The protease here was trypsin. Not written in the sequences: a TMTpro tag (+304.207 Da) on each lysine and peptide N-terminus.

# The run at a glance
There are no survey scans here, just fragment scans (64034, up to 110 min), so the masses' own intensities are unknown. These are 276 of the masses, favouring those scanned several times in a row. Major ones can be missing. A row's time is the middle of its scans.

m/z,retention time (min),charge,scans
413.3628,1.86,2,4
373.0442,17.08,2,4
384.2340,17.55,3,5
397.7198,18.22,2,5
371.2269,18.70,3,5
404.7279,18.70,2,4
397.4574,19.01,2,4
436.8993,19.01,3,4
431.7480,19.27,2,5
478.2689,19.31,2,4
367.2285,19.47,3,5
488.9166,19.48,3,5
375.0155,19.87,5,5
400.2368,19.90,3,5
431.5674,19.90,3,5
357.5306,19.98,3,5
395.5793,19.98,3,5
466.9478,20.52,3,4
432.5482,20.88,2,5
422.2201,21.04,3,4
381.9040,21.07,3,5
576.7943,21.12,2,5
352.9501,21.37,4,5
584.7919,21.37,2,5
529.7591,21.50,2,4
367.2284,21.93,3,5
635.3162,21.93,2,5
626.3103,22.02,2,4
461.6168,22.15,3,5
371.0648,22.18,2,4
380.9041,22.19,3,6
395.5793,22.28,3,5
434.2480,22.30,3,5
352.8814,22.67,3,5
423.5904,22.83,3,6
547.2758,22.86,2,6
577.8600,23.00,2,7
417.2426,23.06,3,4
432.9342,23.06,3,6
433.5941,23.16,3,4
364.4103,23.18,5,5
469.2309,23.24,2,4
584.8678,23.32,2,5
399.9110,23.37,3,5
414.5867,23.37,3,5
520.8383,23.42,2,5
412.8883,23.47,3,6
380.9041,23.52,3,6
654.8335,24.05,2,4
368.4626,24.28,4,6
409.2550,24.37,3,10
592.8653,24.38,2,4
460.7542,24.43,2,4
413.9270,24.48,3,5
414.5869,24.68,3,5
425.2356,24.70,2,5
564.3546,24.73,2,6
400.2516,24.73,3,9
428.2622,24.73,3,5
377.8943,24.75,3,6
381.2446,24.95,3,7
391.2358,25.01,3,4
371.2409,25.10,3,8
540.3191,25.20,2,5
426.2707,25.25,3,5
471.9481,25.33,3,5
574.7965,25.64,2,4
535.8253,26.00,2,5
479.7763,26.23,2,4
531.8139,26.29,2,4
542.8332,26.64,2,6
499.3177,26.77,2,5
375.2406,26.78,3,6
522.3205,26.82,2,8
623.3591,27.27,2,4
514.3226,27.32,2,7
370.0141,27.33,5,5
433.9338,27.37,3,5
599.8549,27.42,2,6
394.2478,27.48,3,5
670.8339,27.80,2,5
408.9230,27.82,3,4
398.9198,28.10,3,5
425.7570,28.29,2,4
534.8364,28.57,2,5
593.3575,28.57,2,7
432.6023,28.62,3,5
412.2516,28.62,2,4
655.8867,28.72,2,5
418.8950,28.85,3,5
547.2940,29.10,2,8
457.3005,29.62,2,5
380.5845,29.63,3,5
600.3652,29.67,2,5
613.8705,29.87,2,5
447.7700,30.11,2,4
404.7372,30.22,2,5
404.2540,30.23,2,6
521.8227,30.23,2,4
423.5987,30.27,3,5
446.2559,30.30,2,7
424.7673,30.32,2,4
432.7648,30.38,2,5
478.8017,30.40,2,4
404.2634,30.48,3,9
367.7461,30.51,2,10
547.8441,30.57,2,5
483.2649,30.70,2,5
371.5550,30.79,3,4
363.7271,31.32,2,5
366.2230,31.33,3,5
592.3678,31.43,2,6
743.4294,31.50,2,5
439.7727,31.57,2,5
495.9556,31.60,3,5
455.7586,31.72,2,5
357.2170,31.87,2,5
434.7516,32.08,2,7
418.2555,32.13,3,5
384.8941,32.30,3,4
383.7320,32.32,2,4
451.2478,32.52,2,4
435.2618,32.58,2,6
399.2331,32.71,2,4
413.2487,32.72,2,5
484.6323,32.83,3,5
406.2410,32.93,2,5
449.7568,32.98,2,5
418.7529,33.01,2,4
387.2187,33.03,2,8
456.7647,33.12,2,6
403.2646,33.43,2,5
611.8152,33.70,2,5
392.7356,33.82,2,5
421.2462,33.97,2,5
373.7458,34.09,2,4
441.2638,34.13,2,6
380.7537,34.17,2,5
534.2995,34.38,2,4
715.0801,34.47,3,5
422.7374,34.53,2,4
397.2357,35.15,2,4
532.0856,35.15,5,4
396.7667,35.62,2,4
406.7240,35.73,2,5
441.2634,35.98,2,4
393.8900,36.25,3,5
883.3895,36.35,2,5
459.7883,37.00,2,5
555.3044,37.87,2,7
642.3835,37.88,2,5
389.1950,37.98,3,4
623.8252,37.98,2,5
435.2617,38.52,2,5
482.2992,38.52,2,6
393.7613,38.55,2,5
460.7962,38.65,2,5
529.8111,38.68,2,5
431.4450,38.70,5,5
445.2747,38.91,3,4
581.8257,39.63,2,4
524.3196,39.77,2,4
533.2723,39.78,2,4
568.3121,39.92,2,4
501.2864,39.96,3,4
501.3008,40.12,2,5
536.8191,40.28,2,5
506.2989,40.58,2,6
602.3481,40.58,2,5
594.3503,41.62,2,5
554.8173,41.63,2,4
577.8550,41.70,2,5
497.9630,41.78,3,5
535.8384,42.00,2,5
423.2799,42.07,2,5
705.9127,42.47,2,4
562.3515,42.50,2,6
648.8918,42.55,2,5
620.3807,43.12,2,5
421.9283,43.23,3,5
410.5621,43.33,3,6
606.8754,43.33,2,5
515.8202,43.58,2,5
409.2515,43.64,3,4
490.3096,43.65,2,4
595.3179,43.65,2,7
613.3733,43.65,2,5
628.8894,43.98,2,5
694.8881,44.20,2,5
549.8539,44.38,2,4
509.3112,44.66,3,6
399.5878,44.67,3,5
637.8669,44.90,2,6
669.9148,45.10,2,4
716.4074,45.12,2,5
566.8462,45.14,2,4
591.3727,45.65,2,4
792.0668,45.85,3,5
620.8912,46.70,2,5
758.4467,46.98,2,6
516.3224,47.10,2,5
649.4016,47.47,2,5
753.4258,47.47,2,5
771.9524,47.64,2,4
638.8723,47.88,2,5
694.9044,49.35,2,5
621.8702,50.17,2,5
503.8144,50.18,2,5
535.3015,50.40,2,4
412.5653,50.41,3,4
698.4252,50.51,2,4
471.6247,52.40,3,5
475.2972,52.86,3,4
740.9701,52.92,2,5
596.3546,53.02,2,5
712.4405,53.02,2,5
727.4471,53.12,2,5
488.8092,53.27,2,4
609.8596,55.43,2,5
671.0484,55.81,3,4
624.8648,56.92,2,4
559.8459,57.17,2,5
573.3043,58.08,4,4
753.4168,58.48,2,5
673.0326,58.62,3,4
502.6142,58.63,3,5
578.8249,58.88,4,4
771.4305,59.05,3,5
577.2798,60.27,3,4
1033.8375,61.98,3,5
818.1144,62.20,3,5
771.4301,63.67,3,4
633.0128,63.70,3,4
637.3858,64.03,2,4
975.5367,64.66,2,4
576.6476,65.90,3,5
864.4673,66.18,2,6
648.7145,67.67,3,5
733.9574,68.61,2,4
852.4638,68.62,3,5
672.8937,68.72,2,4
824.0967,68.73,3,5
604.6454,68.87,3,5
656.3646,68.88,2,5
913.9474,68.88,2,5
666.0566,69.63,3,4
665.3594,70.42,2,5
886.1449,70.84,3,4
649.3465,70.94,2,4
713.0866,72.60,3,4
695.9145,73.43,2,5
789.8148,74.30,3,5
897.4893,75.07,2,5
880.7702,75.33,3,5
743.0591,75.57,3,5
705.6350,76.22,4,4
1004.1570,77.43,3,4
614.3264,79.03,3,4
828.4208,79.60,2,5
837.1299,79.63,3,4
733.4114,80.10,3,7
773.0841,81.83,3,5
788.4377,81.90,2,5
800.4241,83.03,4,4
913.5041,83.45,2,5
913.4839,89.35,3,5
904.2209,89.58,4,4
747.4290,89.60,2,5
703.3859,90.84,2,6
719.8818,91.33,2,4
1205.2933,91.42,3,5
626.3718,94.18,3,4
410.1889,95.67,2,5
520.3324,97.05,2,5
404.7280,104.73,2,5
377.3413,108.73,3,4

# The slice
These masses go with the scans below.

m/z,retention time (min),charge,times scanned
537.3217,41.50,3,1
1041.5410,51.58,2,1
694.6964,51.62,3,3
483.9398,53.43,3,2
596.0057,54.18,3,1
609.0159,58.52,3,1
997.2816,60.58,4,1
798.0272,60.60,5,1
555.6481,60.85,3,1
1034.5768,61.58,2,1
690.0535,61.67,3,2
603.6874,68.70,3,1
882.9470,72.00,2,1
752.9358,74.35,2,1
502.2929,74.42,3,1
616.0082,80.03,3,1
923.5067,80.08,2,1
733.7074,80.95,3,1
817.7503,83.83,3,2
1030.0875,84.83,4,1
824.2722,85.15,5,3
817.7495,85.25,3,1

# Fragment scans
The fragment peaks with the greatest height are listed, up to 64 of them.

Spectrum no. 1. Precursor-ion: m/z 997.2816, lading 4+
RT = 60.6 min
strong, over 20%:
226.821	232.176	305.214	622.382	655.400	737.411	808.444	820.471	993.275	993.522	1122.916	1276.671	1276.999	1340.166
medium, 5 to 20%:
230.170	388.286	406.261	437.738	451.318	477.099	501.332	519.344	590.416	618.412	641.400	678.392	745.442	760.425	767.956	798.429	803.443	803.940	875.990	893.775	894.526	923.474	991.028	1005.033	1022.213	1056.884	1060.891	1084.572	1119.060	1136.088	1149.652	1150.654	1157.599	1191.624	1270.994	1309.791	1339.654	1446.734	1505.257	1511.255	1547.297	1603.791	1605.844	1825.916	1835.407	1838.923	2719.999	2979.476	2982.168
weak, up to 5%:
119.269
Putative peptide: TIVSDGKPQTDNDTGMISYKDANGNK
Conf.: 90%
Could also be: none in contention
Ions assigned: 451.318 is y(1) | 622.382 is y(3) | 406.261 is b(1) | 519.344 is b(2) | 618.412 is b(3) | 820.471 is b(5) | 1309.791 is b(7) | 655.400 is b(7)^2+ | 767.956 is b(9)^2+ | 875.990 is b(11)^2+ | 1191.624 is b(17)^2+ | 1022.213 is b(20)^3+ | 501.332 is b(2)-H2O | 590.416 is a(3) | 798.429 is SYKD internal | 305.214 is intact tag

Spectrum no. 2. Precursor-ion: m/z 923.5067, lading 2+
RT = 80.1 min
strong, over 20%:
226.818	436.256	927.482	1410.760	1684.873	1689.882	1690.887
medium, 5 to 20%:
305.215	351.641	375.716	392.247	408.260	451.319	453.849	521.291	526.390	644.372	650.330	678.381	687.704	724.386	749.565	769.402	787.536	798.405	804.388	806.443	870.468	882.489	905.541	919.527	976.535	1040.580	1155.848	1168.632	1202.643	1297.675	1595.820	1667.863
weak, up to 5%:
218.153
Putative peptide: MLEQLGPELVQER
Conf.: 50%
Could also be: MIEQLGPELVQER (prob. 50%)
Ions assigned (top candidate): 644.372 is y(5) | 870.468 is y(7) | 927.482 is y(8) | 1040.580 is y(9) | 1168.632 is y(10) | 1297.675 is y(11) | 1410.760 is y(12) | 436.256 is b(1) | 678.381 is b(3) | 806.443 is b(4) | 919.527 is b(5) | 1202.643 is b(8) | 408.260 is a(1) | 305.215 is intact tag

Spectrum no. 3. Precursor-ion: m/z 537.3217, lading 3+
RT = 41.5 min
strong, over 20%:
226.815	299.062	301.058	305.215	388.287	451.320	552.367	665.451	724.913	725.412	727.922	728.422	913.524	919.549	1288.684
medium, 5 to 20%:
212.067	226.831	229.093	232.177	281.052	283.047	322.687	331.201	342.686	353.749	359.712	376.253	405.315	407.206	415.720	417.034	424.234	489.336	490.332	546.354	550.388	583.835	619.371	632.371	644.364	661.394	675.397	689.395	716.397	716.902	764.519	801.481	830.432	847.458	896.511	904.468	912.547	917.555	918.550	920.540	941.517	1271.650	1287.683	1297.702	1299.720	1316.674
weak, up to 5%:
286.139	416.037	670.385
Putative peptide: AIGENDRVK
Conf.: 90%
Could also be: none in contention
Ions assigned: 451.320 is y(1) | 550.388 is y(2) | 353.749 is y(3)^2+ | 376.253 is b(1) | 489.336 is b(2) | 546.354 is b(3) | 675.397 is b(4) | 904.468 is b(6) | 917.555 is y(5)-H2O | 305.215 is intact tag

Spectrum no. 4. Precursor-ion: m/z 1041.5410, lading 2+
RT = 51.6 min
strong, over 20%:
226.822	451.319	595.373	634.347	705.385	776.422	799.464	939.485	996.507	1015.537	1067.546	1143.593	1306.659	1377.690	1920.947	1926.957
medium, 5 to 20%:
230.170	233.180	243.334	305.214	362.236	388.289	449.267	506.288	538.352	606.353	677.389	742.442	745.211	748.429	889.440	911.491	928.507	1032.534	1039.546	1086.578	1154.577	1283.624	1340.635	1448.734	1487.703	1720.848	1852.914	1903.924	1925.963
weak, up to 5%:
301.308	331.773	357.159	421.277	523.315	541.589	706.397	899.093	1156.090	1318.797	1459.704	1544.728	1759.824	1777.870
Putative peptide: GSGQAAYGASEGFGSK
Conf.: 99%
Could also be: none in contention
Ions assigned: 451.319 is y(1) | 538.352 is y(2) | 595.373 is y(3) | 742.442 is y(4) | 799.464 is y(5) | 928.507 is y(6) | 1015.537 is y(7) | 1086.578 is y(8) | 1143.593 is y(9) | 1306.659 is y(10) | 1377.690 is y(11) | 1448.734 is y(12) | 1720.848 is y(15) | 362.236 is b(1) | 449.267 is b(2) | 506.288 is b(3) | 634.347 is b(4) | 705.385 is b(5) | 776.422 is b(6) | 939.485 is b(7) | 996.507 is b(8) | 1067.546 is b(9) | 1154.577 is b(10) | 1283.624 is b(11) | 1340.635 is b(12) | 1487.703 is b(13) | 1544.728 is b(14) | 421.277 is a(2) | 606.353 is a(4) | 677.389 is a(5) | 748.429 is a(6) | 911.491 is a(7) | 1039.546 is a(9) | 1459.704 is a(13) | 1032.534 is parent-H2O^2+ | 305.214 is intact tag

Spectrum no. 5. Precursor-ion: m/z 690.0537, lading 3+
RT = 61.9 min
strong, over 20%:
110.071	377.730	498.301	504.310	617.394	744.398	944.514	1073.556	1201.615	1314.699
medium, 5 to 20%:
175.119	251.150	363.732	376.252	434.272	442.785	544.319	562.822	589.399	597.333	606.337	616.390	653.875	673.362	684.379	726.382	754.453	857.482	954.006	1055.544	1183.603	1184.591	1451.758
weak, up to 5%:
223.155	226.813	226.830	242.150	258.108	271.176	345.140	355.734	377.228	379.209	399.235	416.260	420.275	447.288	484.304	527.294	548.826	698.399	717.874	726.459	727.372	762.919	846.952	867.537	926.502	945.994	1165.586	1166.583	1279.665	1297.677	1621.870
Putative peptide: AAGLHLQESIAEQGALR
Conf.: 99%
Could also be: none in contention
Ions assigned: 175.119 is y(1) | 416.260 is y(4) | 544.319 is y(5) | 673.362 is y(6) | 744.398 is y(7) | 857.482 is y(8) | 944.514 is y(9) | 1073.556 is y(10) | 1201.615 is y(11) | 1314.699 is y(12) | 1451.758 is y(13) | 726.382 is y(13)^2+ | 1621.870 is y(15) | 846.952 is y(16)^2+ | 376.252 is b(1) | 447.288 is b(2) | 504.310 is b(3) | 617.394 is b(4) | 754.453 is b(5) | 377.730 is b(5)^2+ | 867.537 is b(6) | 434.272 is b(6)^2+ | 498.301 is b(7)^2+ | 562.822 is b(8)^2+ | 606.337 is b(9)^2+ | 698.399 is b(11)^2+ | 762.919 is b(12)^2+ | 271.176 is y(2)-NH3 | 399.235 is y(4)-NH3 | 527.294 is y(5)-NH3 | 727.372 is y(7)-NH3 | 926.502 is y(9)-H2O | 1055.544 is y(10)-H2O | 1183.603 is y(11)-H2O | 1184.591 is y(11)-NH3 | 1297.677 is y(12)-NH3 | 717.874 is y(13)-NH3^2+ | 597.333 is b(9)-H2O^2+ | 653.875 is b(10)-H2O^2+ | 589.399 is a(4) | 726.459 is a(5) | 684.379 is parent-NH3^3+ | 223.155 is LH-CO internal | 242.150 is LQ internal | 251.150 is LH internal | 258.108 is QE internal | 345.140 is QES internal | 379.209 is HLQ internal | 110.071 is imm(H)

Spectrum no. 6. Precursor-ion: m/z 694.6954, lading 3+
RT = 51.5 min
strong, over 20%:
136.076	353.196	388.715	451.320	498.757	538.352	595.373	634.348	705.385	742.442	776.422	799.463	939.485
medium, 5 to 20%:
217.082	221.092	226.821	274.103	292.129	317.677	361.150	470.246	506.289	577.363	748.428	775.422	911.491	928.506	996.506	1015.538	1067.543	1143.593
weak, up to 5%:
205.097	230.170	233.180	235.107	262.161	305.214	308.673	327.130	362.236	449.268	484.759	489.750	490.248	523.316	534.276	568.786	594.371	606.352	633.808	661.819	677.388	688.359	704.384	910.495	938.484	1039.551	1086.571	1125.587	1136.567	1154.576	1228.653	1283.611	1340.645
Same neutral mass as scan 4, in a different charge state and at about the same time. Recurring here: that scan's y(2), y(3), y(4), y(5), y(6), y(7), y(8) and y(9).
Putative peptide: GSGQAAYGASEGFGSK
Conf.: 99%
Could also be: none in contention
Ions assigned: 451.320 is y(1) | 538.352 is y(2) | 595.373 is y(3) | 742.442 is y(4) | 799.463 is y(5) | 928.506 is y(6) | 1015.538 is y(7) | 1086.571 is y(8) | 1143.593 is y(9) | 362.236 is b(1) | 449.268 is b(2) | 506.289 is b(3) | 634.348 is b(4) | 705.385 is b(5) | 776.422 is b(6) | 939.485 is b(7) | 996.506 is b(8) | 1067.543 is b(9) | 1154.576 is b(10) | 1283.611 is b(11) | 1340.645 is b(12) | 577.363 is y(3)-H2O | 910.495 is y(6)-H2O | 1125.587 is y(9)-H2O | 688.359 is b(5)-NH3 | 1136.567 is b(10)-H2O | 606.352 is a(4) | 677.388 is a(5) | 748.428 is a(6) | 911.491 is a(7) | 1039.551 is a(9) | 205.097 is GF internal | 217.082 is SE internal | 221.092 is YG internal | 235.107 is AY internal | 274.103 is SEG internal | 292.129 is AYG internal | 136.076 is imm(Y) | 305.214 is intact tag

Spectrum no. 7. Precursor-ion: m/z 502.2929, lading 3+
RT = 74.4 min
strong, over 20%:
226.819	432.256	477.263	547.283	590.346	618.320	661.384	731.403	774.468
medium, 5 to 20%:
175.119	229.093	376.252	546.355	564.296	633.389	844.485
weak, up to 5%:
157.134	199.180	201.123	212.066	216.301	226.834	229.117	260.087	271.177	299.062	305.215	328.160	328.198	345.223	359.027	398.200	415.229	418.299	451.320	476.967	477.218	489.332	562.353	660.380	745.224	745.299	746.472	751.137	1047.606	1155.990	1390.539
Putative peptide: GDIAILADSGIR
Conf.: 99%
Could also be: none in contention
Ions assigned: 175.119 is y(1) | 345.223 is y(3) | 432.256 is y(4) | 547.283 is y(5) | 618.320 is y(6) | 731.403 is y(7) | 844.485 is y(8) | 477.263 is b(2) | 590.346 is b(3) | 661.384 is b(4) | 774.468 is b(5) | 271.177 is y(2)-NH3 | 328.198 is y(3)-NH3 | 415.229 is y(4)-NH3 | 562.353 is a(3) | 633.389 is a(4) | 746.472 is a(5) | 201.123 is DI-CO internal | 229.117 is DI internal | 260.087 is DSG internal | 305.215 is intact tag

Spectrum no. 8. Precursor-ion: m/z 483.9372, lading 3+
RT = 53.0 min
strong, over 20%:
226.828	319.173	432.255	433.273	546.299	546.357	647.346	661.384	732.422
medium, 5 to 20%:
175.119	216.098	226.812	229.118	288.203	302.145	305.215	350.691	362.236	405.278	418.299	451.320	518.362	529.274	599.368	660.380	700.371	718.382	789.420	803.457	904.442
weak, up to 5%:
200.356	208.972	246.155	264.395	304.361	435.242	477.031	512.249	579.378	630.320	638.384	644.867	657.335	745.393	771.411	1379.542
Putative peptide: GALDAATNLGSR
Conf.: 99%
Could also be: none in contention
Ions assigned: 175.119 is y(1) | 319.173 is y(3) | 432.255 is y(4) | 546.299 is y(5) | 647.346 is y(6) | 718.382 is y(7) | 789.420 is y(8) | 904.442 is y(9) | 362.236 is b(1) | 433.273 is b(2) | 546.357 is b(3) | 661.384 is b(4) | 732.422 is b(5) | 803.457 is b(6) | 302.145 is y(3)-NH3 | 529.274 is y(5)-NH3 | 630.320 is y(6)-NH3 | 700.371 is y(7)-H2O | 350.691 is y(7)-H2O^2+ | 771.411 is y(8)-H2O | 405.278 is a(2) | 518.362 is a(3) | 216.098 is TN internal | 229.118 is LD internal | 305.215 is intact tag

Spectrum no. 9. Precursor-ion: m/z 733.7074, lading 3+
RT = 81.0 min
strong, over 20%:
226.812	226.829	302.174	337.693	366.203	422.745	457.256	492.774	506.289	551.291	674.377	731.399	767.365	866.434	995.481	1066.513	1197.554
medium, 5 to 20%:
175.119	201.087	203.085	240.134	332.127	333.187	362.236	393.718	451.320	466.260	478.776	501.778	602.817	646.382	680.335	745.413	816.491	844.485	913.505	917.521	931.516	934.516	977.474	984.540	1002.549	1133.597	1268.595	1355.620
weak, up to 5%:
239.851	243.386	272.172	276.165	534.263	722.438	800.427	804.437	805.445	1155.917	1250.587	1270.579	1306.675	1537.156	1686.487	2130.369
Putative peptide: GSGPAGLSAMAEVSEFAGTR
Conf.: 99%
Could also be: none in contention
Ions assigned: 175.119 is y(1) | 276.165 is y(2) | 333.187 is y(3) | 551.291 is y(5) | 680.335 is y(6) | 767.365 is y(7) | 866.434 is y(8) | 995.481 is y(9) | 1066.513 is y(10) | 1197.554 is y(11) | 1268.595 is y(12) | 1355.620 is y(13) | 362.236 is b(1) | 506.289 is b(3) | 674.377 is b(5) | 731.399 is b(6) | 844.485 is b(7) | 931.516 is b(8) | 1002.549 is b(9) | 1133.597 is b(10) | 534.263 is y(5)-NH3 | 977.474 is y(9)-H2O | 1250.587 is y(12)-H2O | 913.505 is b(8)-H2O | 984.540 is b(9)-H2O | 646.382 is a(5) | 816.491 is a(7) | 201.087 is AE internal | 203.085 is AM internal | 332.127 is MAE internal
Likely co-fragmented peptide: DPSLSLYAIPDGDVK/3 at m/z 733.41, with 451.320 is y(1) | 722.438 is y(4) | 804.437 is b(5) | 917.521 is b(6) | 934.516 is y(6)

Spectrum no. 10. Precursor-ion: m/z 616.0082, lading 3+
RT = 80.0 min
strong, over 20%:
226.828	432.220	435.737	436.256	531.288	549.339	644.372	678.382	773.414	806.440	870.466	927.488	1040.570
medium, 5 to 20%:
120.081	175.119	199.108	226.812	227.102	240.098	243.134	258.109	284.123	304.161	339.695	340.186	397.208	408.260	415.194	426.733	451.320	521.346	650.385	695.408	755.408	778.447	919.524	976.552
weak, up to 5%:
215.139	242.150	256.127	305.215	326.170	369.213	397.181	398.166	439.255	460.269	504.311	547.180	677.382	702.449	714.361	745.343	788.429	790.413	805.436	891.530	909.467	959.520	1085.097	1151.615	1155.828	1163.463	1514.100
Putative peptide: MLEQLGPELVQER
Conf.: 50%
Could also be: MIEQLGPELVQER (prob. 50%)
Ions assigned (top candidate): 175.119 is y(1) | 304.161 is y(2) | 432.220 is y(3) | 531.288 is y(4) | 644.372 is y(5) | 773.414 is y(6) | 870.466 is y(7) | 435.737 is y(7)^2+ | 927.488 is y(8) | 1040.570 is y(9) | 436.256 is b(1) | 549.339 is b(2) | 678.382 is b(3) | 806.440 is b(4) | 919.524 is b(5) | 976.552 is b(6) | 415.194 is y(3)-NH3 | 755.408 is y(6)-H2O | 426.733 is y(7)-H2O^2+ | 1151.615 is y(10)-NH3 | 788.429 is b(4)-H2O | 959.520 is b(6)-NH3 | 408.260 is a(1) | 521.346 is a(2) | 650.385 is a(3) | 778.447 is a(4) | 891.530 is a(5) | 199.108 is PE-CO internal | 215.139 is LE-CO internal | 227.102 is PE internal | 240.098 is EQ-H2O internal | 242.150 is QL internal | 243.134 is LE internal | 258.109 is EQ internal | 284.123 is GPE internal | 340.186 is PEL internal | 397.208 is LGPE internal | 439.255 is PELV internal | 305.215 is intact tag

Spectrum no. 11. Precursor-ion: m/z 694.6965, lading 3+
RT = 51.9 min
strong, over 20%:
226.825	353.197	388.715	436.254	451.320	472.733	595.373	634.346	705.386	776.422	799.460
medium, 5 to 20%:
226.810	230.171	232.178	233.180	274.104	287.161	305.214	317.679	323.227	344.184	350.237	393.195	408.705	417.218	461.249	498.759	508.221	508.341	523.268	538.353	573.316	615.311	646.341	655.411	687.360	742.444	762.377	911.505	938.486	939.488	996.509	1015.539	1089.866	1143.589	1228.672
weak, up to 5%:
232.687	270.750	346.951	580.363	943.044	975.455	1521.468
The same neutral mass as scan 4, in a different charge state and at about the same time. Recurring here: scan 4's b(8), y(1), y(2), y(3), y(4), y(5), y(7) and y(9).
Putative peptide: GSGQAAYGASEGFGSK
Conf.: 99%
Could also be: none in contention
Ions assigned: 451.320 is y(1) | 538.353 is y(2) | 595.373 is y(3) | 742.444 is y(4) | 799.460 is y(5) | 1015.539 is y(7) | 1143.589 is y(9) | 634.346 is b(4) | 705.386 is b(5) | 776.422 is b(6) | 939.488 is b(7) | 996.509 is b(8) | 274.104 is SEG internal | 305.214 is intact tag

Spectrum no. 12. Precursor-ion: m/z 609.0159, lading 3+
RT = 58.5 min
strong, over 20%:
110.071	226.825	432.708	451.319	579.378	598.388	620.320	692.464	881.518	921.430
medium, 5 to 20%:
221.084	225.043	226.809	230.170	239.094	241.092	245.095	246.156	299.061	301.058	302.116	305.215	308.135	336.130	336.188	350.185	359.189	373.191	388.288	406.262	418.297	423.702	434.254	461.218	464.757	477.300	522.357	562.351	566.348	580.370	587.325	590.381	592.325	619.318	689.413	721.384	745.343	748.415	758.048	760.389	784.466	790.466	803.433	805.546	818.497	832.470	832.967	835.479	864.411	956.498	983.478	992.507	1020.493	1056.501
Putative peptide: EGEPM[Oxidation]GVIIQK
Conf.: 99%
Could also be: none in contention
Ions assigned: 451.319 is y(1) | 579.378 is y(2) | 692.464 is y(3) | 805.546 is y(4) | 434.254 is b(1) | 620.320 is b(3) | 864.411 is b(5) | 921.430 is b(6) | 1020.493 is b(7) | 562.351 is y(2)-NH3 | 956.498 is b(7)-CH4SO | 406.262 is a(1) | 592.325 is a(3) | 992.507 is a(7) | 302.116 is PM[Oxidation]G internal | 305.215 is intact tag

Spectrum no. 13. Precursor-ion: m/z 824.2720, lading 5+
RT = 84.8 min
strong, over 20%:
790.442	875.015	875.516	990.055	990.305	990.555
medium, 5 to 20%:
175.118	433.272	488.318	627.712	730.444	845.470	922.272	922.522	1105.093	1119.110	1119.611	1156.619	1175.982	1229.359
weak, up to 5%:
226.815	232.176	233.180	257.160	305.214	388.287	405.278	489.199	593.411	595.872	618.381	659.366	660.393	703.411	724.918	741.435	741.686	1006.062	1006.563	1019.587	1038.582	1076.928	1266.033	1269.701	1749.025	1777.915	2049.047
Putative peptide: QPEVKEEKPEFDPILLRPVDDLELTVR
Conf.: 99%
Could also be: none in contention
Ions assigned: 175.118 is y(1) | 488.318 is y(4) | 730.444 is y(6) | 845.470 is y(7) | 1156.619 is y(10) | 1749.025 is y(15) | 875.015 is y(15)^2+ | 1006.062 is y(17)^2+ | 1119.110 is y(19)^2+ | 433.272 is b(1) | 659.366 is b(3) | 595.872 is b(5)^2+ | 660.393 is b(6)^2+ | 724.918 is b(7)^2+ | 627.712 is b(8)^3+ | 790.442 is b(12)^3+ | 257.160 is y(2)-NH3 | 405.278 is a(1) | 489.199 is PEFD internal | 593.411 is PILLR internal | 305.214 is intact tag | 875.516 is y(15)^2+ iso1 | 1006.563 is y(17)^2+ iso1 | 1119.611 is y(19)^2+ iso1

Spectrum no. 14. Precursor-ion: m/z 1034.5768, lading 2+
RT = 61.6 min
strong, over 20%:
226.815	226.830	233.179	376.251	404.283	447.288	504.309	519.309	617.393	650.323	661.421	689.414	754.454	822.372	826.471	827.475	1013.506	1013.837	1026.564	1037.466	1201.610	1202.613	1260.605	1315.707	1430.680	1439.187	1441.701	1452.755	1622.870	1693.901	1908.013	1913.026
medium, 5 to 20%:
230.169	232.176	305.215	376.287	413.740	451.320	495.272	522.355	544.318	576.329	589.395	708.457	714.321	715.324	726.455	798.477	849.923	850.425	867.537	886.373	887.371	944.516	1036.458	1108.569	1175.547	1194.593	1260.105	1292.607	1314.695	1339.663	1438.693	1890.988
The same neutral mass as scan 5, at another charge and at about the same time. Recurring here: that scan's b(3), b(4), b(5), b(6), y(5), y(9), y(11) and y(12).
Putative peptide: AAGLHLQESIAEQGALR
Conf.: 90%
Could also be: none in contention
Ions assigned: 544.318 is y(5) | 944.516 is y(9) | 1201.610 is y(11) | 1314.695 is y(12) | 376.251 is b(1) | 447.288 is b(2) | 504.309 is b(3) | 617.393 is b(4) | 754.454 is b(5) | 867.537 is b(6) | 589.395 is a(4) | 726.455 is a(5) | 305.215 is intact tag | 1202.613 is y(11) iso1
Likely co-fragmented peptide: VDGLHYFSDNKDVDGDQTYM[Oxidation]R/3 at m/z 1033.84, with 519.309 is b(2) | 576.329 is b(3) | 689.414 is b(4) | 714.321 is y(5) | 826.471 is b(5) | 886.373 is y(7)

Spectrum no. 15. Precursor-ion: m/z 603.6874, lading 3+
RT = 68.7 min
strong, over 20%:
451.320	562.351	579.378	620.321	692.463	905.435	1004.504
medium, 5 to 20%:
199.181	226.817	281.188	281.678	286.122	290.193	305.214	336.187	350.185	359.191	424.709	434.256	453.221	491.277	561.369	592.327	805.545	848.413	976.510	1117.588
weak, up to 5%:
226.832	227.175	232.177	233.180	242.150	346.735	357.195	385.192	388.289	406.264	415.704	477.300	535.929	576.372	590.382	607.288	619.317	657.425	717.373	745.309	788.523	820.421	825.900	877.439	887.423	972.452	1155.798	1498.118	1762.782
Against scan 12, this peptide measures about 15.99 Da lighter. The peaks in common include scan 12's b(1), b(3), y(1), y(2), y(3) and y(4). Shifted by that mass: that scan's b(5) to 848.413, b(6) to 905.435, b(7) to 1004.504.
Putative peptide: EGEPMGVIIQK
Conf.: 99%
Could also be: none in contention
Ions assigned: 451.320 is y(1) | 579.378 is y(2) | 290.193 is y(2)^2+ | 692.463 is y(3) | 346.735 is y(3)^2+ | 805.545 is y(4) | 434.256 is b(1) | 491.277 is b(2) | 620.321 is b(3) | 717.373 is b(4) | 848.413 is b(5) | 905.435 is b(6) | 1004.504 is b(7) | 1117.588 is b(8) | 561.369 is y(2)-H2O | 562.351 is y(2)-NH3 | 281.678 is y(2)-NH3^2+ | 788.523 is y(4)-NH3 | 887.423 is b(6)-H2O | 406.264 is a(1) | 592.327 is a(3) | 820.421 is a(5) | 877.439 is a(6) | 976.510 is a(7) | 199.181 is II-CO internal | 227.175 is II internal | 242.150 is IQ internal | 286.122 is PMG internal | 385.192 is PMGV internal | 305.214 is intact tag

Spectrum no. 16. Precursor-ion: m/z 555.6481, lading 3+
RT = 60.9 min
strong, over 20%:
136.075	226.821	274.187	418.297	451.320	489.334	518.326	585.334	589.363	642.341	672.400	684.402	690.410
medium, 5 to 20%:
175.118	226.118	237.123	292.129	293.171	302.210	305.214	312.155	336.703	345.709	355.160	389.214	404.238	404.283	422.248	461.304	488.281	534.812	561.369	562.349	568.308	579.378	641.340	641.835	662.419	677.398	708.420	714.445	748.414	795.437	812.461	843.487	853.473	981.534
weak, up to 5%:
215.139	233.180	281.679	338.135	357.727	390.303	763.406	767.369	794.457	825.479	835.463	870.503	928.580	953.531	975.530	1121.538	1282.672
Putative peptide: VGGATYQVPVDVR
Conf.: 99%
Could also be: none in contention
Ions assigned: 175.118 is y(1) | 274.187 is y(2) | 389.214 is y(3) | 488.281 is y(4) | 585.334 is y(5) | 293.171 is y(5)^2+ | 684.402 is y(6) | 812.461 is y(7) | 975.530 is y(8) | 404.283 is b(1) | 461.304 is b(2) | 518.326 is b(3) | 589.363 is b(4) | 690.410 is b(5) | 853.473 is b(6) | 981.534 is b(7) | 568.308 is y(5)-NH3 | 794.457 is y(7)-H2O | 795.437 is y(7)-NH3 | 672.400 is b(5)-H2O | 835.463 is b(6)-H2O | 561.369 is a(4) | 662.419 is a(5) | 825.479 is a(6) | 953.531 is a(7) | 292.129 is YQ internal | 312.155 is PVD internal | 136.075 is imm(Y) | 305.214 is intact tag

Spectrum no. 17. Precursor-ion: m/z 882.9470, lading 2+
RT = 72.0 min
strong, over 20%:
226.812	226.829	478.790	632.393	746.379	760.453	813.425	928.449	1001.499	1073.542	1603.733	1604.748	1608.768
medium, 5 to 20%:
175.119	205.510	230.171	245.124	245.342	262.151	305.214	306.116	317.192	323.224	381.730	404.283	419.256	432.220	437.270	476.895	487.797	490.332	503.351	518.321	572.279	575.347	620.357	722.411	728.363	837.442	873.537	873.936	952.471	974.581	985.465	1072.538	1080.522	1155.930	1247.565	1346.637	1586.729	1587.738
Putative peptide: NVGFDDQLYFSR
Conf.: 99%
Could also be: none in contention
Ions assigned: 175.119 is y(1) | 262.151 is y(2) | 572.279 is y(4) | 813.425 is y(6) | 928.449 is y(7) | 1247.565 is y(10) | 1346.637 is y(11) | 419.256 is b(1) | 518.321 is b(2) | 575.347 is b(3) | 722.411 is b(4) | 837.442 is b(5) | 952.471 is b(6) | 1080.522 is b(7) | 245.124 is y(2)-NH3 | 490.332 is a(2) | 873.936 is parent-H2O^2+ | 305.214 is intact tag
Likely co-fragmented peptide: VVEQITLDGSNIAPSAPAAASSSR/3 at m/z 882.47, with 503.351 is b(2) | 632.393 is b(3) | 746.379 is y(8) | 760.453 is b(4) | 873.537 is b(5) | 974.581 is b(6) | 1001.499 is y(11) | 1072.538 is y(12)

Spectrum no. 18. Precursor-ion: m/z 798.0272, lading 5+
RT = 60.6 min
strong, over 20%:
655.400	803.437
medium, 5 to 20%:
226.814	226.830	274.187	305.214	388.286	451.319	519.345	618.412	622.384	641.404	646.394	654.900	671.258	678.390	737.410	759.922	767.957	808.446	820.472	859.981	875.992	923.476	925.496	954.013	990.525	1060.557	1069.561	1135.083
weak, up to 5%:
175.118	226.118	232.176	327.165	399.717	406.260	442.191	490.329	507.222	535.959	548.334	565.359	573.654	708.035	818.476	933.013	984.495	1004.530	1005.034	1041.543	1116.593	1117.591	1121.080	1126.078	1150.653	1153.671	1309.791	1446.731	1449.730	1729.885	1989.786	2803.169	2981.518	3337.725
Same neutral mass as scan 1, at another charge and at about the same time. Recurring here: that scan's b(3), b(5), b(7), b(7)^2+, b(9)^2+, b(11)^2+, y(1) and y(3).
Putative peptide: TIVSDGKPQTDNDTGMISYKDANGNK
Conf.: 99%
Could also be: none in contention
Ions assigned: 451.319 is y(1) | 565.359 is y(2) | 622.384 is y(3) | 708.035 is y(14)^3+ | 406.260 is b(1) | 519.345 is b(2) | 618.412 is b(3) | 820.472 is b(5) | 1309.791 is b(7) | 655.400 is b(7)^2+ | 767.957 is b(9)^2+ | 818.476 is b(10)^2+ | 875.992 is b(11)^2+ | 933.013 is b(12)^2+ | 990.525 is b(13)^2+ | 1069.561 is b(15)^2+ | 1135.083 is b(16)^2+ | 1060.557 is b(21)^3+ | 548.334 is y(2)-NH3 | 646.394 is b(7)-H2O^2+ | 1126.078 is b(16)-H2O^2+ | 226.118 is PQ internal | 327.165 is PQT internal | 442.191 is PQTD internal | 490.329 is GK internal | 671.258 is PQTDND internal | 305.214 is intact tag

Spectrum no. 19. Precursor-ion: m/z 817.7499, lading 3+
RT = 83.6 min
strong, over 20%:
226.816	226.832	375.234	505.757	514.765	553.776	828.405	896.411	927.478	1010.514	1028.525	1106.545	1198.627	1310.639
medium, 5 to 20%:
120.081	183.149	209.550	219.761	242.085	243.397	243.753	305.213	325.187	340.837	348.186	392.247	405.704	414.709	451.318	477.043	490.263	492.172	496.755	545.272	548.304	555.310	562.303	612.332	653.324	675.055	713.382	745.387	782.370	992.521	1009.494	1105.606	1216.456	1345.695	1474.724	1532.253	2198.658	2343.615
Putative peptide: SYGTDVTLGFPINEYN[Deamidated]SLR
Conf.: 99%
Could also be: none in contention
Ions assigned: 375.234 is y(3) | 490.263 is y(4) | 653.324 is y(5) | 782.370 is y(6) | 896.411 is y(7) | 1009.494 is y(8) | 1106.545 is y(9) | 553.776 is y(9)^2+ | 1310.639 is y(11) | 392.247 is b(1) | 555.310 is b(2) | 612.332 is b(3) | 713.382 is b(4) | 828.405 is b(5) | 927.478 is b(6) | 1028.525 is b(7) | 1198.627 is b(9) | 1345.695 is b(10) | 1010.514 is b(7)-H2O | 325.187 is PIN internal | 120.081 is imm(F) | 305.213 is intact tag

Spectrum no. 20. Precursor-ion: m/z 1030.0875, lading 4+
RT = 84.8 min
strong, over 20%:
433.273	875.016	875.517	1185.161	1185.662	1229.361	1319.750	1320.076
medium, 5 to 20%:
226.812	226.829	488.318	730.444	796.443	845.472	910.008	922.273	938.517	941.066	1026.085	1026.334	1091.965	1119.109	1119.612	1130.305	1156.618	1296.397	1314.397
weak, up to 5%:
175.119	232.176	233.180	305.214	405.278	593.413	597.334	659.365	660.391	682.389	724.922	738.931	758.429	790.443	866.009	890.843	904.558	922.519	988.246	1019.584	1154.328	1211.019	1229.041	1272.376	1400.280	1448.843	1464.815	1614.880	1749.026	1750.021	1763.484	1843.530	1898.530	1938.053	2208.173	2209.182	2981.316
The same neutral mass as scan 13, at another charge and at about the same time. The peaks in common include scan 13's y(1), y(4), y(6), y(7), y(10), y(15), y(15)^2+ and y(19)^2+.
Putative peptide: QPEVKEEKPEFDPILLRPVDDLELTVR
Conf.: 90%
Could also be: none in contention
Ions assigned: 175.119 is y(1) | 488.318 is y(4) | 730.444 is y(6) | 845.472 is y(7) | 1156.618 is y(10) | 1749.026 is y(15) | 875.016 is y(15)^2+ | 1119.109 is y(19)^2+ | 433.273 is b(1) | 659.365 is b(3) | 758.429 is b(4) | 660.391 is b(6)^2+ | 941.066 is b(8)^2+ | 1185.161 is b(12)^2+ | 790.443 is b(12)^3+ | 866.009 is y(15)-H2O^2+ | 405.278 is a(1) | 593.413 is PILLR internal | 305.214 is intact tag | 875.517 is y(15)^2+ iso1 | 1119.612 is y(19)^2+ iso1 | 1185.662 is b(12)^2+ iso1 | 1750.021 is y(15) iso1

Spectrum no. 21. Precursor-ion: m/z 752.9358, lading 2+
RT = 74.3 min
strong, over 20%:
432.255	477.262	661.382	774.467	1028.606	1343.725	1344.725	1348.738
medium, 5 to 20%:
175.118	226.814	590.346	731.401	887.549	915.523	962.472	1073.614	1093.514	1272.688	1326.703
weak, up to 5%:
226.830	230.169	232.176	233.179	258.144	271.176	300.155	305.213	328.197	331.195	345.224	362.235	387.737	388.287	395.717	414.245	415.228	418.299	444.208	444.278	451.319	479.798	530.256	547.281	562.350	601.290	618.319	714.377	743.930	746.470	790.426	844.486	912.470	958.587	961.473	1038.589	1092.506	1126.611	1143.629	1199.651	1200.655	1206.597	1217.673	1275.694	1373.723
The same neutral mass as scan 7, in a different charge state and at about the same time. The peaks in common include scan 7's b(5), y(1), y(3), y(4), y(5), y(6), y(7) and y(8).
Putative peptide: GDIAILADSGIR
Conf.: 99%
Could also be: none in contention
Ions assigned: 175.118 is y(1) | 345.224 is y(3) | 432.255 is y(4) | 547.281 is y(5) | 618.319 is y(6) | 731.401 is y(7) | 844.486 is y(8) | 915.523 is y(9) | 1028.606 is y(10) | 1143.629 is y(11) | 362.235 is b(1) | 477.262 is b(2) | 590.346 is b(3) | 661.382 is b(4) | 774.467 is b(5) | 887.549 is b(6) | 958.587 is b(7) | 1073.614 is b(8) | 1217.673 is b(10) | 271.176 is y(2)-NH3 | 328.197 is y(3)-NH3 | 414.245 is y(4)-H2O | 415.228 is y(4)-NH3 | 530.256 is y(5)-NH3 | 601.290 is y(6)-NH3 | 714.377 is y(7)-NH3 | 1126.611 is y(11)-NH3 | 1199.651 is b(10)-H2O | 562.350 is a(3) | 746.470 is a(5) | 743.930 is parent-H2O^2+ | 258.144 is SGI internal | 300.155 is DIA internal | 305.213 is intact tag

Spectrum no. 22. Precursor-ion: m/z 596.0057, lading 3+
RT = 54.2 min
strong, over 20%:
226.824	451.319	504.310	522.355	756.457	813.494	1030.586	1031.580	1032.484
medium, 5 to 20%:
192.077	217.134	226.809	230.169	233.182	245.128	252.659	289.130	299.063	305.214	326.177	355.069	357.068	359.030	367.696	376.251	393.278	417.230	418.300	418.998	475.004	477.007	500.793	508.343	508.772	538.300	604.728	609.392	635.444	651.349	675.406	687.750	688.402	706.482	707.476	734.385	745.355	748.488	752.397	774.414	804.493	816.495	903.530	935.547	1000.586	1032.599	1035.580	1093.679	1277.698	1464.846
Putative peptide: AQM[Oxidation]TVNDALAK
Conf.: 99%
Could also be: none in contention
Ions assigned: 451.319 is y(1) | 522.355 is y(2) | 635.444 is y(3) | 706.482 is y(4) | 935.547 is y(6) | 376.251 is b(1) | 504.310 is b(2) | 651.349 is b(3) | 752.397 is b(4) | 804.493 is y(5)-NH3 | 734.385 is b(4)-H2O | 305.214 is intact tag

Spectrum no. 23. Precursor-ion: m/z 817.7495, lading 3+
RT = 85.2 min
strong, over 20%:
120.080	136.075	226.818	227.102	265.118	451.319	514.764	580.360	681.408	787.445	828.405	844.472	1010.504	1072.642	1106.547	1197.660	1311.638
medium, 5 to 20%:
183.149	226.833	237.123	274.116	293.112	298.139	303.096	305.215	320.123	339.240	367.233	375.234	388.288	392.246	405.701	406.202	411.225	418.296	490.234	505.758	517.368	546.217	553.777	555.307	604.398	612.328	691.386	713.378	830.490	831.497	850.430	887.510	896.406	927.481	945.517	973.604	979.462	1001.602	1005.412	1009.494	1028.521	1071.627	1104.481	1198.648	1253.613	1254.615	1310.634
The same precursor as scan 19, but 2 min later. Shared peaks include that scan's b(6), b(7), y(3), y(7), y(8), y(9), y(9)^2+ and y(11).
Putative peptide: SYGTDVTLGFPINEYN[Deamidated]SLR
Conf.: 65%
Could also be: SYGTDVTLGFPIN[Deamidated]EYNSLR (prob. 30%)
Ions assigned (top candidate): 375.234 is y(3) | 896.406 is y(7) | 1009.494 is y(8) | 1106.547 is y(9) | 553.777 is y(9)^2+ | 1253.613 is y(10) | 1310.634 is y(11) | 392.246 is b(1) | 555.307 is b(2) | 612.328 is b(3) | 713.378 is b(4) | 828.405 is b(5) | 927.481 is b(6) | 1028.521 is b(7) | 237.123 is y(4)-NH3^2+ | 1010.504 is b(7)-H2O | 120.080 is imm(F) | 136.075 is imm(Y) | 305.215 is intact tag | 1254.615 is y(10) iso1 | 1311.638 is y(11) iso1

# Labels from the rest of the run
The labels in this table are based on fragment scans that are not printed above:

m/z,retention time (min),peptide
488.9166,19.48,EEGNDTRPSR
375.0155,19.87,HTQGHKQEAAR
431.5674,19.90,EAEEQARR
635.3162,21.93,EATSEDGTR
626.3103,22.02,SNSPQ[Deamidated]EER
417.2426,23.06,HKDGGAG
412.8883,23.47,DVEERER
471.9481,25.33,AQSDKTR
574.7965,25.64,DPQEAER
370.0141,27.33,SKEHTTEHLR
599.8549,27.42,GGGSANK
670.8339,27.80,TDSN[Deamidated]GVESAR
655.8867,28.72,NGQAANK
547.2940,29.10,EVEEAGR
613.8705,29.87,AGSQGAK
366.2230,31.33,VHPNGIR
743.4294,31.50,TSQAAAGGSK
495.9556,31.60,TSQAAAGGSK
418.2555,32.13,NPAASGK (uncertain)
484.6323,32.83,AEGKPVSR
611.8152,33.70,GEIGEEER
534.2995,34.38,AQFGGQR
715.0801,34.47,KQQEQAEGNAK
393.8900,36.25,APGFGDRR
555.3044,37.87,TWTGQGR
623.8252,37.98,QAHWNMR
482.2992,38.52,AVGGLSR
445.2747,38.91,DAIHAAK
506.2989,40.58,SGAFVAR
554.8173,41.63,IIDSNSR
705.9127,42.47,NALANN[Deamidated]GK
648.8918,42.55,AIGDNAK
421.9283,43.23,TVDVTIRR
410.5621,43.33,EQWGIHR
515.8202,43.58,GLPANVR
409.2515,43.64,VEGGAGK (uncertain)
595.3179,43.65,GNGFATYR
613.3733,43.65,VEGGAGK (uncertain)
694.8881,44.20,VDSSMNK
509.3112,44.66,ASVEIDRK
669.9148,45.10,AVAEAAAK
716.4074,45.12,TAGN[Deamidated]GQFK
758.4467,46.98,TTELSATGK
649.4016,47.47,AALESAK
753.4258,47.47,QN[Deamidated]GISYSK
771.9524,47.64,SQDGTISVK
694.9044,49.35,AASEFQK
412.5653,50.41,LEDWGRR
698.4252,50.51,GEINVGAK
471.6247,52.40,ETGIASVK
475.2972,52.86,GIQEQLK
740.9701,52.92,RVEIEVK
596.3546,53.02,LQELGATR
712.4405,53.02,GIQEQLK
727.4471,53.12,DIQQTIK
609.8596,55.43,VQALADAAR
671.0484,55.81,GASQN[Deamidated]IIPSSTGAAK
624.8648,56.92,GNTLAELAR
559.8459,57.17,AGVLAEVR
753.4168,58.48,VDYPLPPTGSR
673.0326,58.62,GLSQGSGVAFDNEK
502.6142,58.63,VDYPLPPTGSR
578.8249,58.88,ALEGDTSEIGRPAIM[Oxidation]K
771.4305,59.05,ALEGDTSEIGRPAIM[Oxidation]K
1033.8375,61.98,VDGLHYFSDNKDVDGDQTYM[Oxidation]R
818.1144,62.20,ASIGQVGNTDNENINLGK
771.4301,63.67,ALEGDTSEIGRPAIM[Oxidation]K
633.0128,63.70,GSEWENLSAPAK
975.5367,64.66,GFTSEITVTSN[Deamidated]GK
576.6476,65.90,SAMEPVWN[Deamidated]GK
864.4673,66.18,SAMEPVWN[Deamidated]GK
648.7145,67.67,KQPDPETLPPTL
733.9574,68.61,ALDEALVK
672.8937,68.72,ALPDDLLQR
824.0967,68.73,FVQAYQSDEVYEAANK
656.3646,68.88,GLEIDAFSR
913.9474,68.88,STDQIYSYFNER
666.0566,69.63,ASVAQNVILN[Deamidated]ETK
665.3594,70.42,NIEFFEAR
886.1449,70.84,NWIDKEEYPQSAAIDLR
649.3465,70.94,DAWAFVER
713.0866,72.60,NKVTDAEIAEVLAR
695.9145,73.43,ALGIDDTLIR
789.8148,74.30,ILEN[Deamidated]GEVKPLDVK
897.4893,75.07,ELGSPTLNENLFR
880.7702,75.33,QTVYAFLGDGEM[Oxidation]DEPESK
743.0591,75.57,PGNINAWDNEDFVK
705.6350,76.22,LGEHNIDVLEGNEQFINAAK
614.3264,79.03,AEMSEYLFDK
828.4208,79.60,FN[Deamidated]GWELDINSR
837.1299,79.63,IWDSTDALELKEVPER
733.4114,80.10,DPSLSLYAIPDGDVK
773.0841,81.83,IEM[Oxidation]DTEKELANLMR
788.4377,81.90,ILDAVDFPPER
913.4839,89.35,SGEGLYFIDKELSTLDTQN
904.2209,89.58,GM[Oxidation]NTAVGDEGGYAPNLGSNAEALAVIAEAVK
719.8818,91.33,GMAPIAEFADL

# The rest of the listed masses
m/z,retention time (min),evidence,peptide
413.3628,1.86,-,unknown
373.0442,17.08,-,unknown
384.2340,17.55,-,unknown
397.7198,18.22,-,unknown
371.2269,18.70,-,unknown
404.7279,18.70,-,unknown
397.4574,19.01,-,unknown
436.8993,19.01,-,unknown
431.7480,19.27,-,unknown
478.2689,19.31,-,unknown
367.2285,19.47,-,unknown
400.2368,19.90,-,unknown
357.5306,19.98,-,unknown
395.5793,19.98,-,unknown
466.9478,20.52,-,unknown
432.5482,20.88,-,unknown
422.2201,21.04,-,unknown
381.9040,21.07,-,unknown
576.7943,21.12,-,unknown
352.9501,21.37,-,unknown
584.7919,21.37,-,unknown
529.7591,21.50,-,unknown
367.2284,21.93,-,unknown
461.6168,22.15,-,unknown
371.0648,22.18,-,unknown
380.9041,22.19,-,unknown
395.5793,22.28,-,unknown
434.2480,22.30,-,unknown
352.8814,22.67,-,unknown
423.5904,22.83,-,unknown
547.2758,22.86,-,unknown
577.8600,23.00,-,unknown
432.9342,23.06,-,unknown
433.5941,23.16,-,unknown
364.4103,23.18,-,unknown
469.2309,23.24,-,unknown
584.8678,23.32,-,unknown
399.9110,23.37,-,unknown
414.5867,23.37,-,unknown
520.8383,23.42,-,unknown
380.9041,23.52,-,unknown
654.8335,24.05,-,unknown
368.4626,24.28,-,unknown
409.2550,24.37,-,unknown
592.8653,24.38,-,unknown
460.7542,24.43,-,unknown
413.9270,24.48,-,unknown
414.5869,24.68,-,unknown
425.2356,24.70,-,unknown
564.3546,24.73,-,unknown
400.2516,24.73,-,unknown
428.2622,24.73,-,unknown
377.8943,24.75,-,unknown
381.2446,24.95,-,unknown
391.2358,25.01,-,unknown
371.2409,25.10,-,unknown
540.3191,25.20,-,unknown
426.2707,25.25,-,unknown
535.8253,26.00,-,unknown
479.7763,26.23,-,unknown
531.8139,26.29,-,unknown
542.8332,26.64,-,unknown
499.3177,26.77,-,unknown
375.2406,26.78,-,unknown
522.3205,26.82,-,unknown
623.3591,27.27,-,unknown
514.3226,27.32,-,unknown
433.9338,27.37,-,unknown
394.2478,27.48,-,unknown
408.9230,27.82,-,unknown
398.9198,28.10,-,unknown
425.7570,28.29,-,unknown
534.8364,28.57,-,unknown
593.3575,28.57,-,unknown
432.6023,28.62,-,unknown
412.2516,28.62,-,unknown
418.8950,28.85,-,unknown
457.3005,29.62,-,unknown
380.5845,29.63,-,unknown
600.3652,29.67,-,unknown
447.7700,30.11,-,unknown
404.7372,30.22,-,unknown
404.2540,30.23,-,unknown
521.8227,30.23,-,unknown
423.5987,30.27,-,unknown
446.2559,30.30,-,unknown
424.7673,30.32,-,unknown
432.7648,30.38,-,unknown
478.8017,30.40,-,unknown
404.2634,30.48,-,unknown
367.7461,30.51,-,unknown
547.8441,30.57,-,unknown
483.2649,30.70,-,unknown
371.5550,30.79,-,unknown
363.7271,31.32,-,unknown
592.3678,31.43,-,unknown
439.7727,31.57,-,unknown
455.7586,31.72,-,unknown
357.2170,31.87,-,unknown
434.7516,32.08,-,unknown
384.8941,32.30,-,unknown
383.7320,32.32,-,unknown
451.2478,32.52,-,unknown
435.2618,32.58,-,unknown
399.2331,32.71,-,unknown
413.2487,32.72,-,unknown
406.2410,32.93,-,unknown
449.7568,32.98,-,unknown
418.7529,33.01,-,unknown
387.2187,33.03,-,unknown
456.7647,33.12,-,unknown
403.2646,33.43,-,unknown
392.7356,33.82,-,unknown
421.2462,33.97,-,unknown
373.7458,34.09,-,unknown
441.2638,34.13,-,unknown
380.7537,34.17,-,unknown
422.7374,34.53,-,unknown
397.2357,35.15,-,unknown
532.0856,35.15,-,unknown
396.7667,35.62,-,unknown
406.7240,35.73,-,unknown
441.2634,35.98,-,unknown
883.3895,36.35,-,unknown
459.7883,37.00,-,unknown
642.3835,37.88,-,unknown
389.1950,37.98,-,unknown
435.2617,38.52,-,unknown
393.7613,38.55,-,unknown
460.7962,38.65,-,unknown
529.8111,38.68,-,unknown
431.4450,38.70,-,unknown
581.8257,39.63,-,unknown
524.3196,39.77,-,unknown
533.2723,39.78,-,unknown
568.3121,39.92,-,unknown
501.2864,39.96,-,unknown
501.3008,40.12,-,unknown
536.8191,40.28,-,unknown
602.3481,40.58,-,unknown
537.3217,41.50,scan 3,AIGENDRVK
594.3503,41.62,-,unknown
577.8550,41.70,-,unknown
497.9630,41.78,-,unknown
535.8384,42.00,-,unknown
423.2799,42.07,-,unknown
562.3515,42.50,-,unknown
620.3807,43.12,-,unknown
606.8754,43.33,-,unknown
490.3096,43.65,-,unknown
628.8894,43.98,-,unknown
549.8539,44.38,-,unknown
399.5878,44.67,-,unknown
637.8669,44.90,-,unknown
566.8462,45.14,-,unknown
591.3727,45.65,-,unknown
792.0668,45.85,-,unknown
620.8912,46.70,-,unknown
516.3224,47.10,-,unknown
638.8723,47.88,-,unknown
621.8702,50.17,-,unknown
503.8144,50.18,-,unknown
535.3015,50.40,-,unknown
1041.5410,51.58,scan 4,GSGQAAYGASEGFGSK
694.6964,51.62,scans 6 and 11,GSGQAAYGASEGFGSK
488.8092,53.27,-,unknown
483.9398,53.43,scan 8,GALDAATNLGSR
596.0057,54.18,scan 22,AQM[Oxidation]TVNDALAK
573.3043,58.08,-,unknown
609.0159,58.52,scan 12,EGEPM[Oxidation]GVIIQK
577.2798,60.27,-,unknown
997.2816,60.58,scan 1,TIVSDGKPQTDNDTGMISYKDANGNK
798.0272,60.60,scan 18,TIVSDGKPQTDNDTGMISYKDANGNK
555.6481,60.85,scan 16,VGGATYQVPVDVR
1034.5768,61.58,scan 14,AAGLHLQESIAEQGALR
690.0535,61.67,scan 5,AAGLHLQESIAEQGALR
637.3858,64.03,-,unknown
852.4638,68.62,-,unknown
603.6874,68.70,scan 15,EGEPMGVIIQK
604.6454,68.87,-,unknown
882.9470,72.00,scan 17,NVGFDDQLYFSR
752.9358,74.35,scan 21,GDIAILADSGIR
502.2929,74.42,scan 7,GDIAILADSGIR
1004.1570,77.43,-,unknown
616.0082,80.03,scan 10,MLEQLGPELVQER (I or L uncertain)
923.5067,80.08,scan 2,MLEQLGPELVQER (I or L uncertain)
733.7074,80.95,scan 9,GSGPAGLSAMAEVSEFAGTR
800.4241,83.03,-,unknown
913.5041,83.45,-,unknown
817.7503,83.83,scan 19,SYGTDVTLGFPINEYN[Deamidated]SLR
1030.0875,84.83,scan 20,QPEVKEEKPEFDPILLRPVDDLELTVR
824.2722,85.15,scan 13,QPEVKEEKPEFDPILLRPVDDLELTVR
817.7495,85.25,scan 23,SYGTDVTLGFPINEYN[Deamidated]SLR (site uncertain)
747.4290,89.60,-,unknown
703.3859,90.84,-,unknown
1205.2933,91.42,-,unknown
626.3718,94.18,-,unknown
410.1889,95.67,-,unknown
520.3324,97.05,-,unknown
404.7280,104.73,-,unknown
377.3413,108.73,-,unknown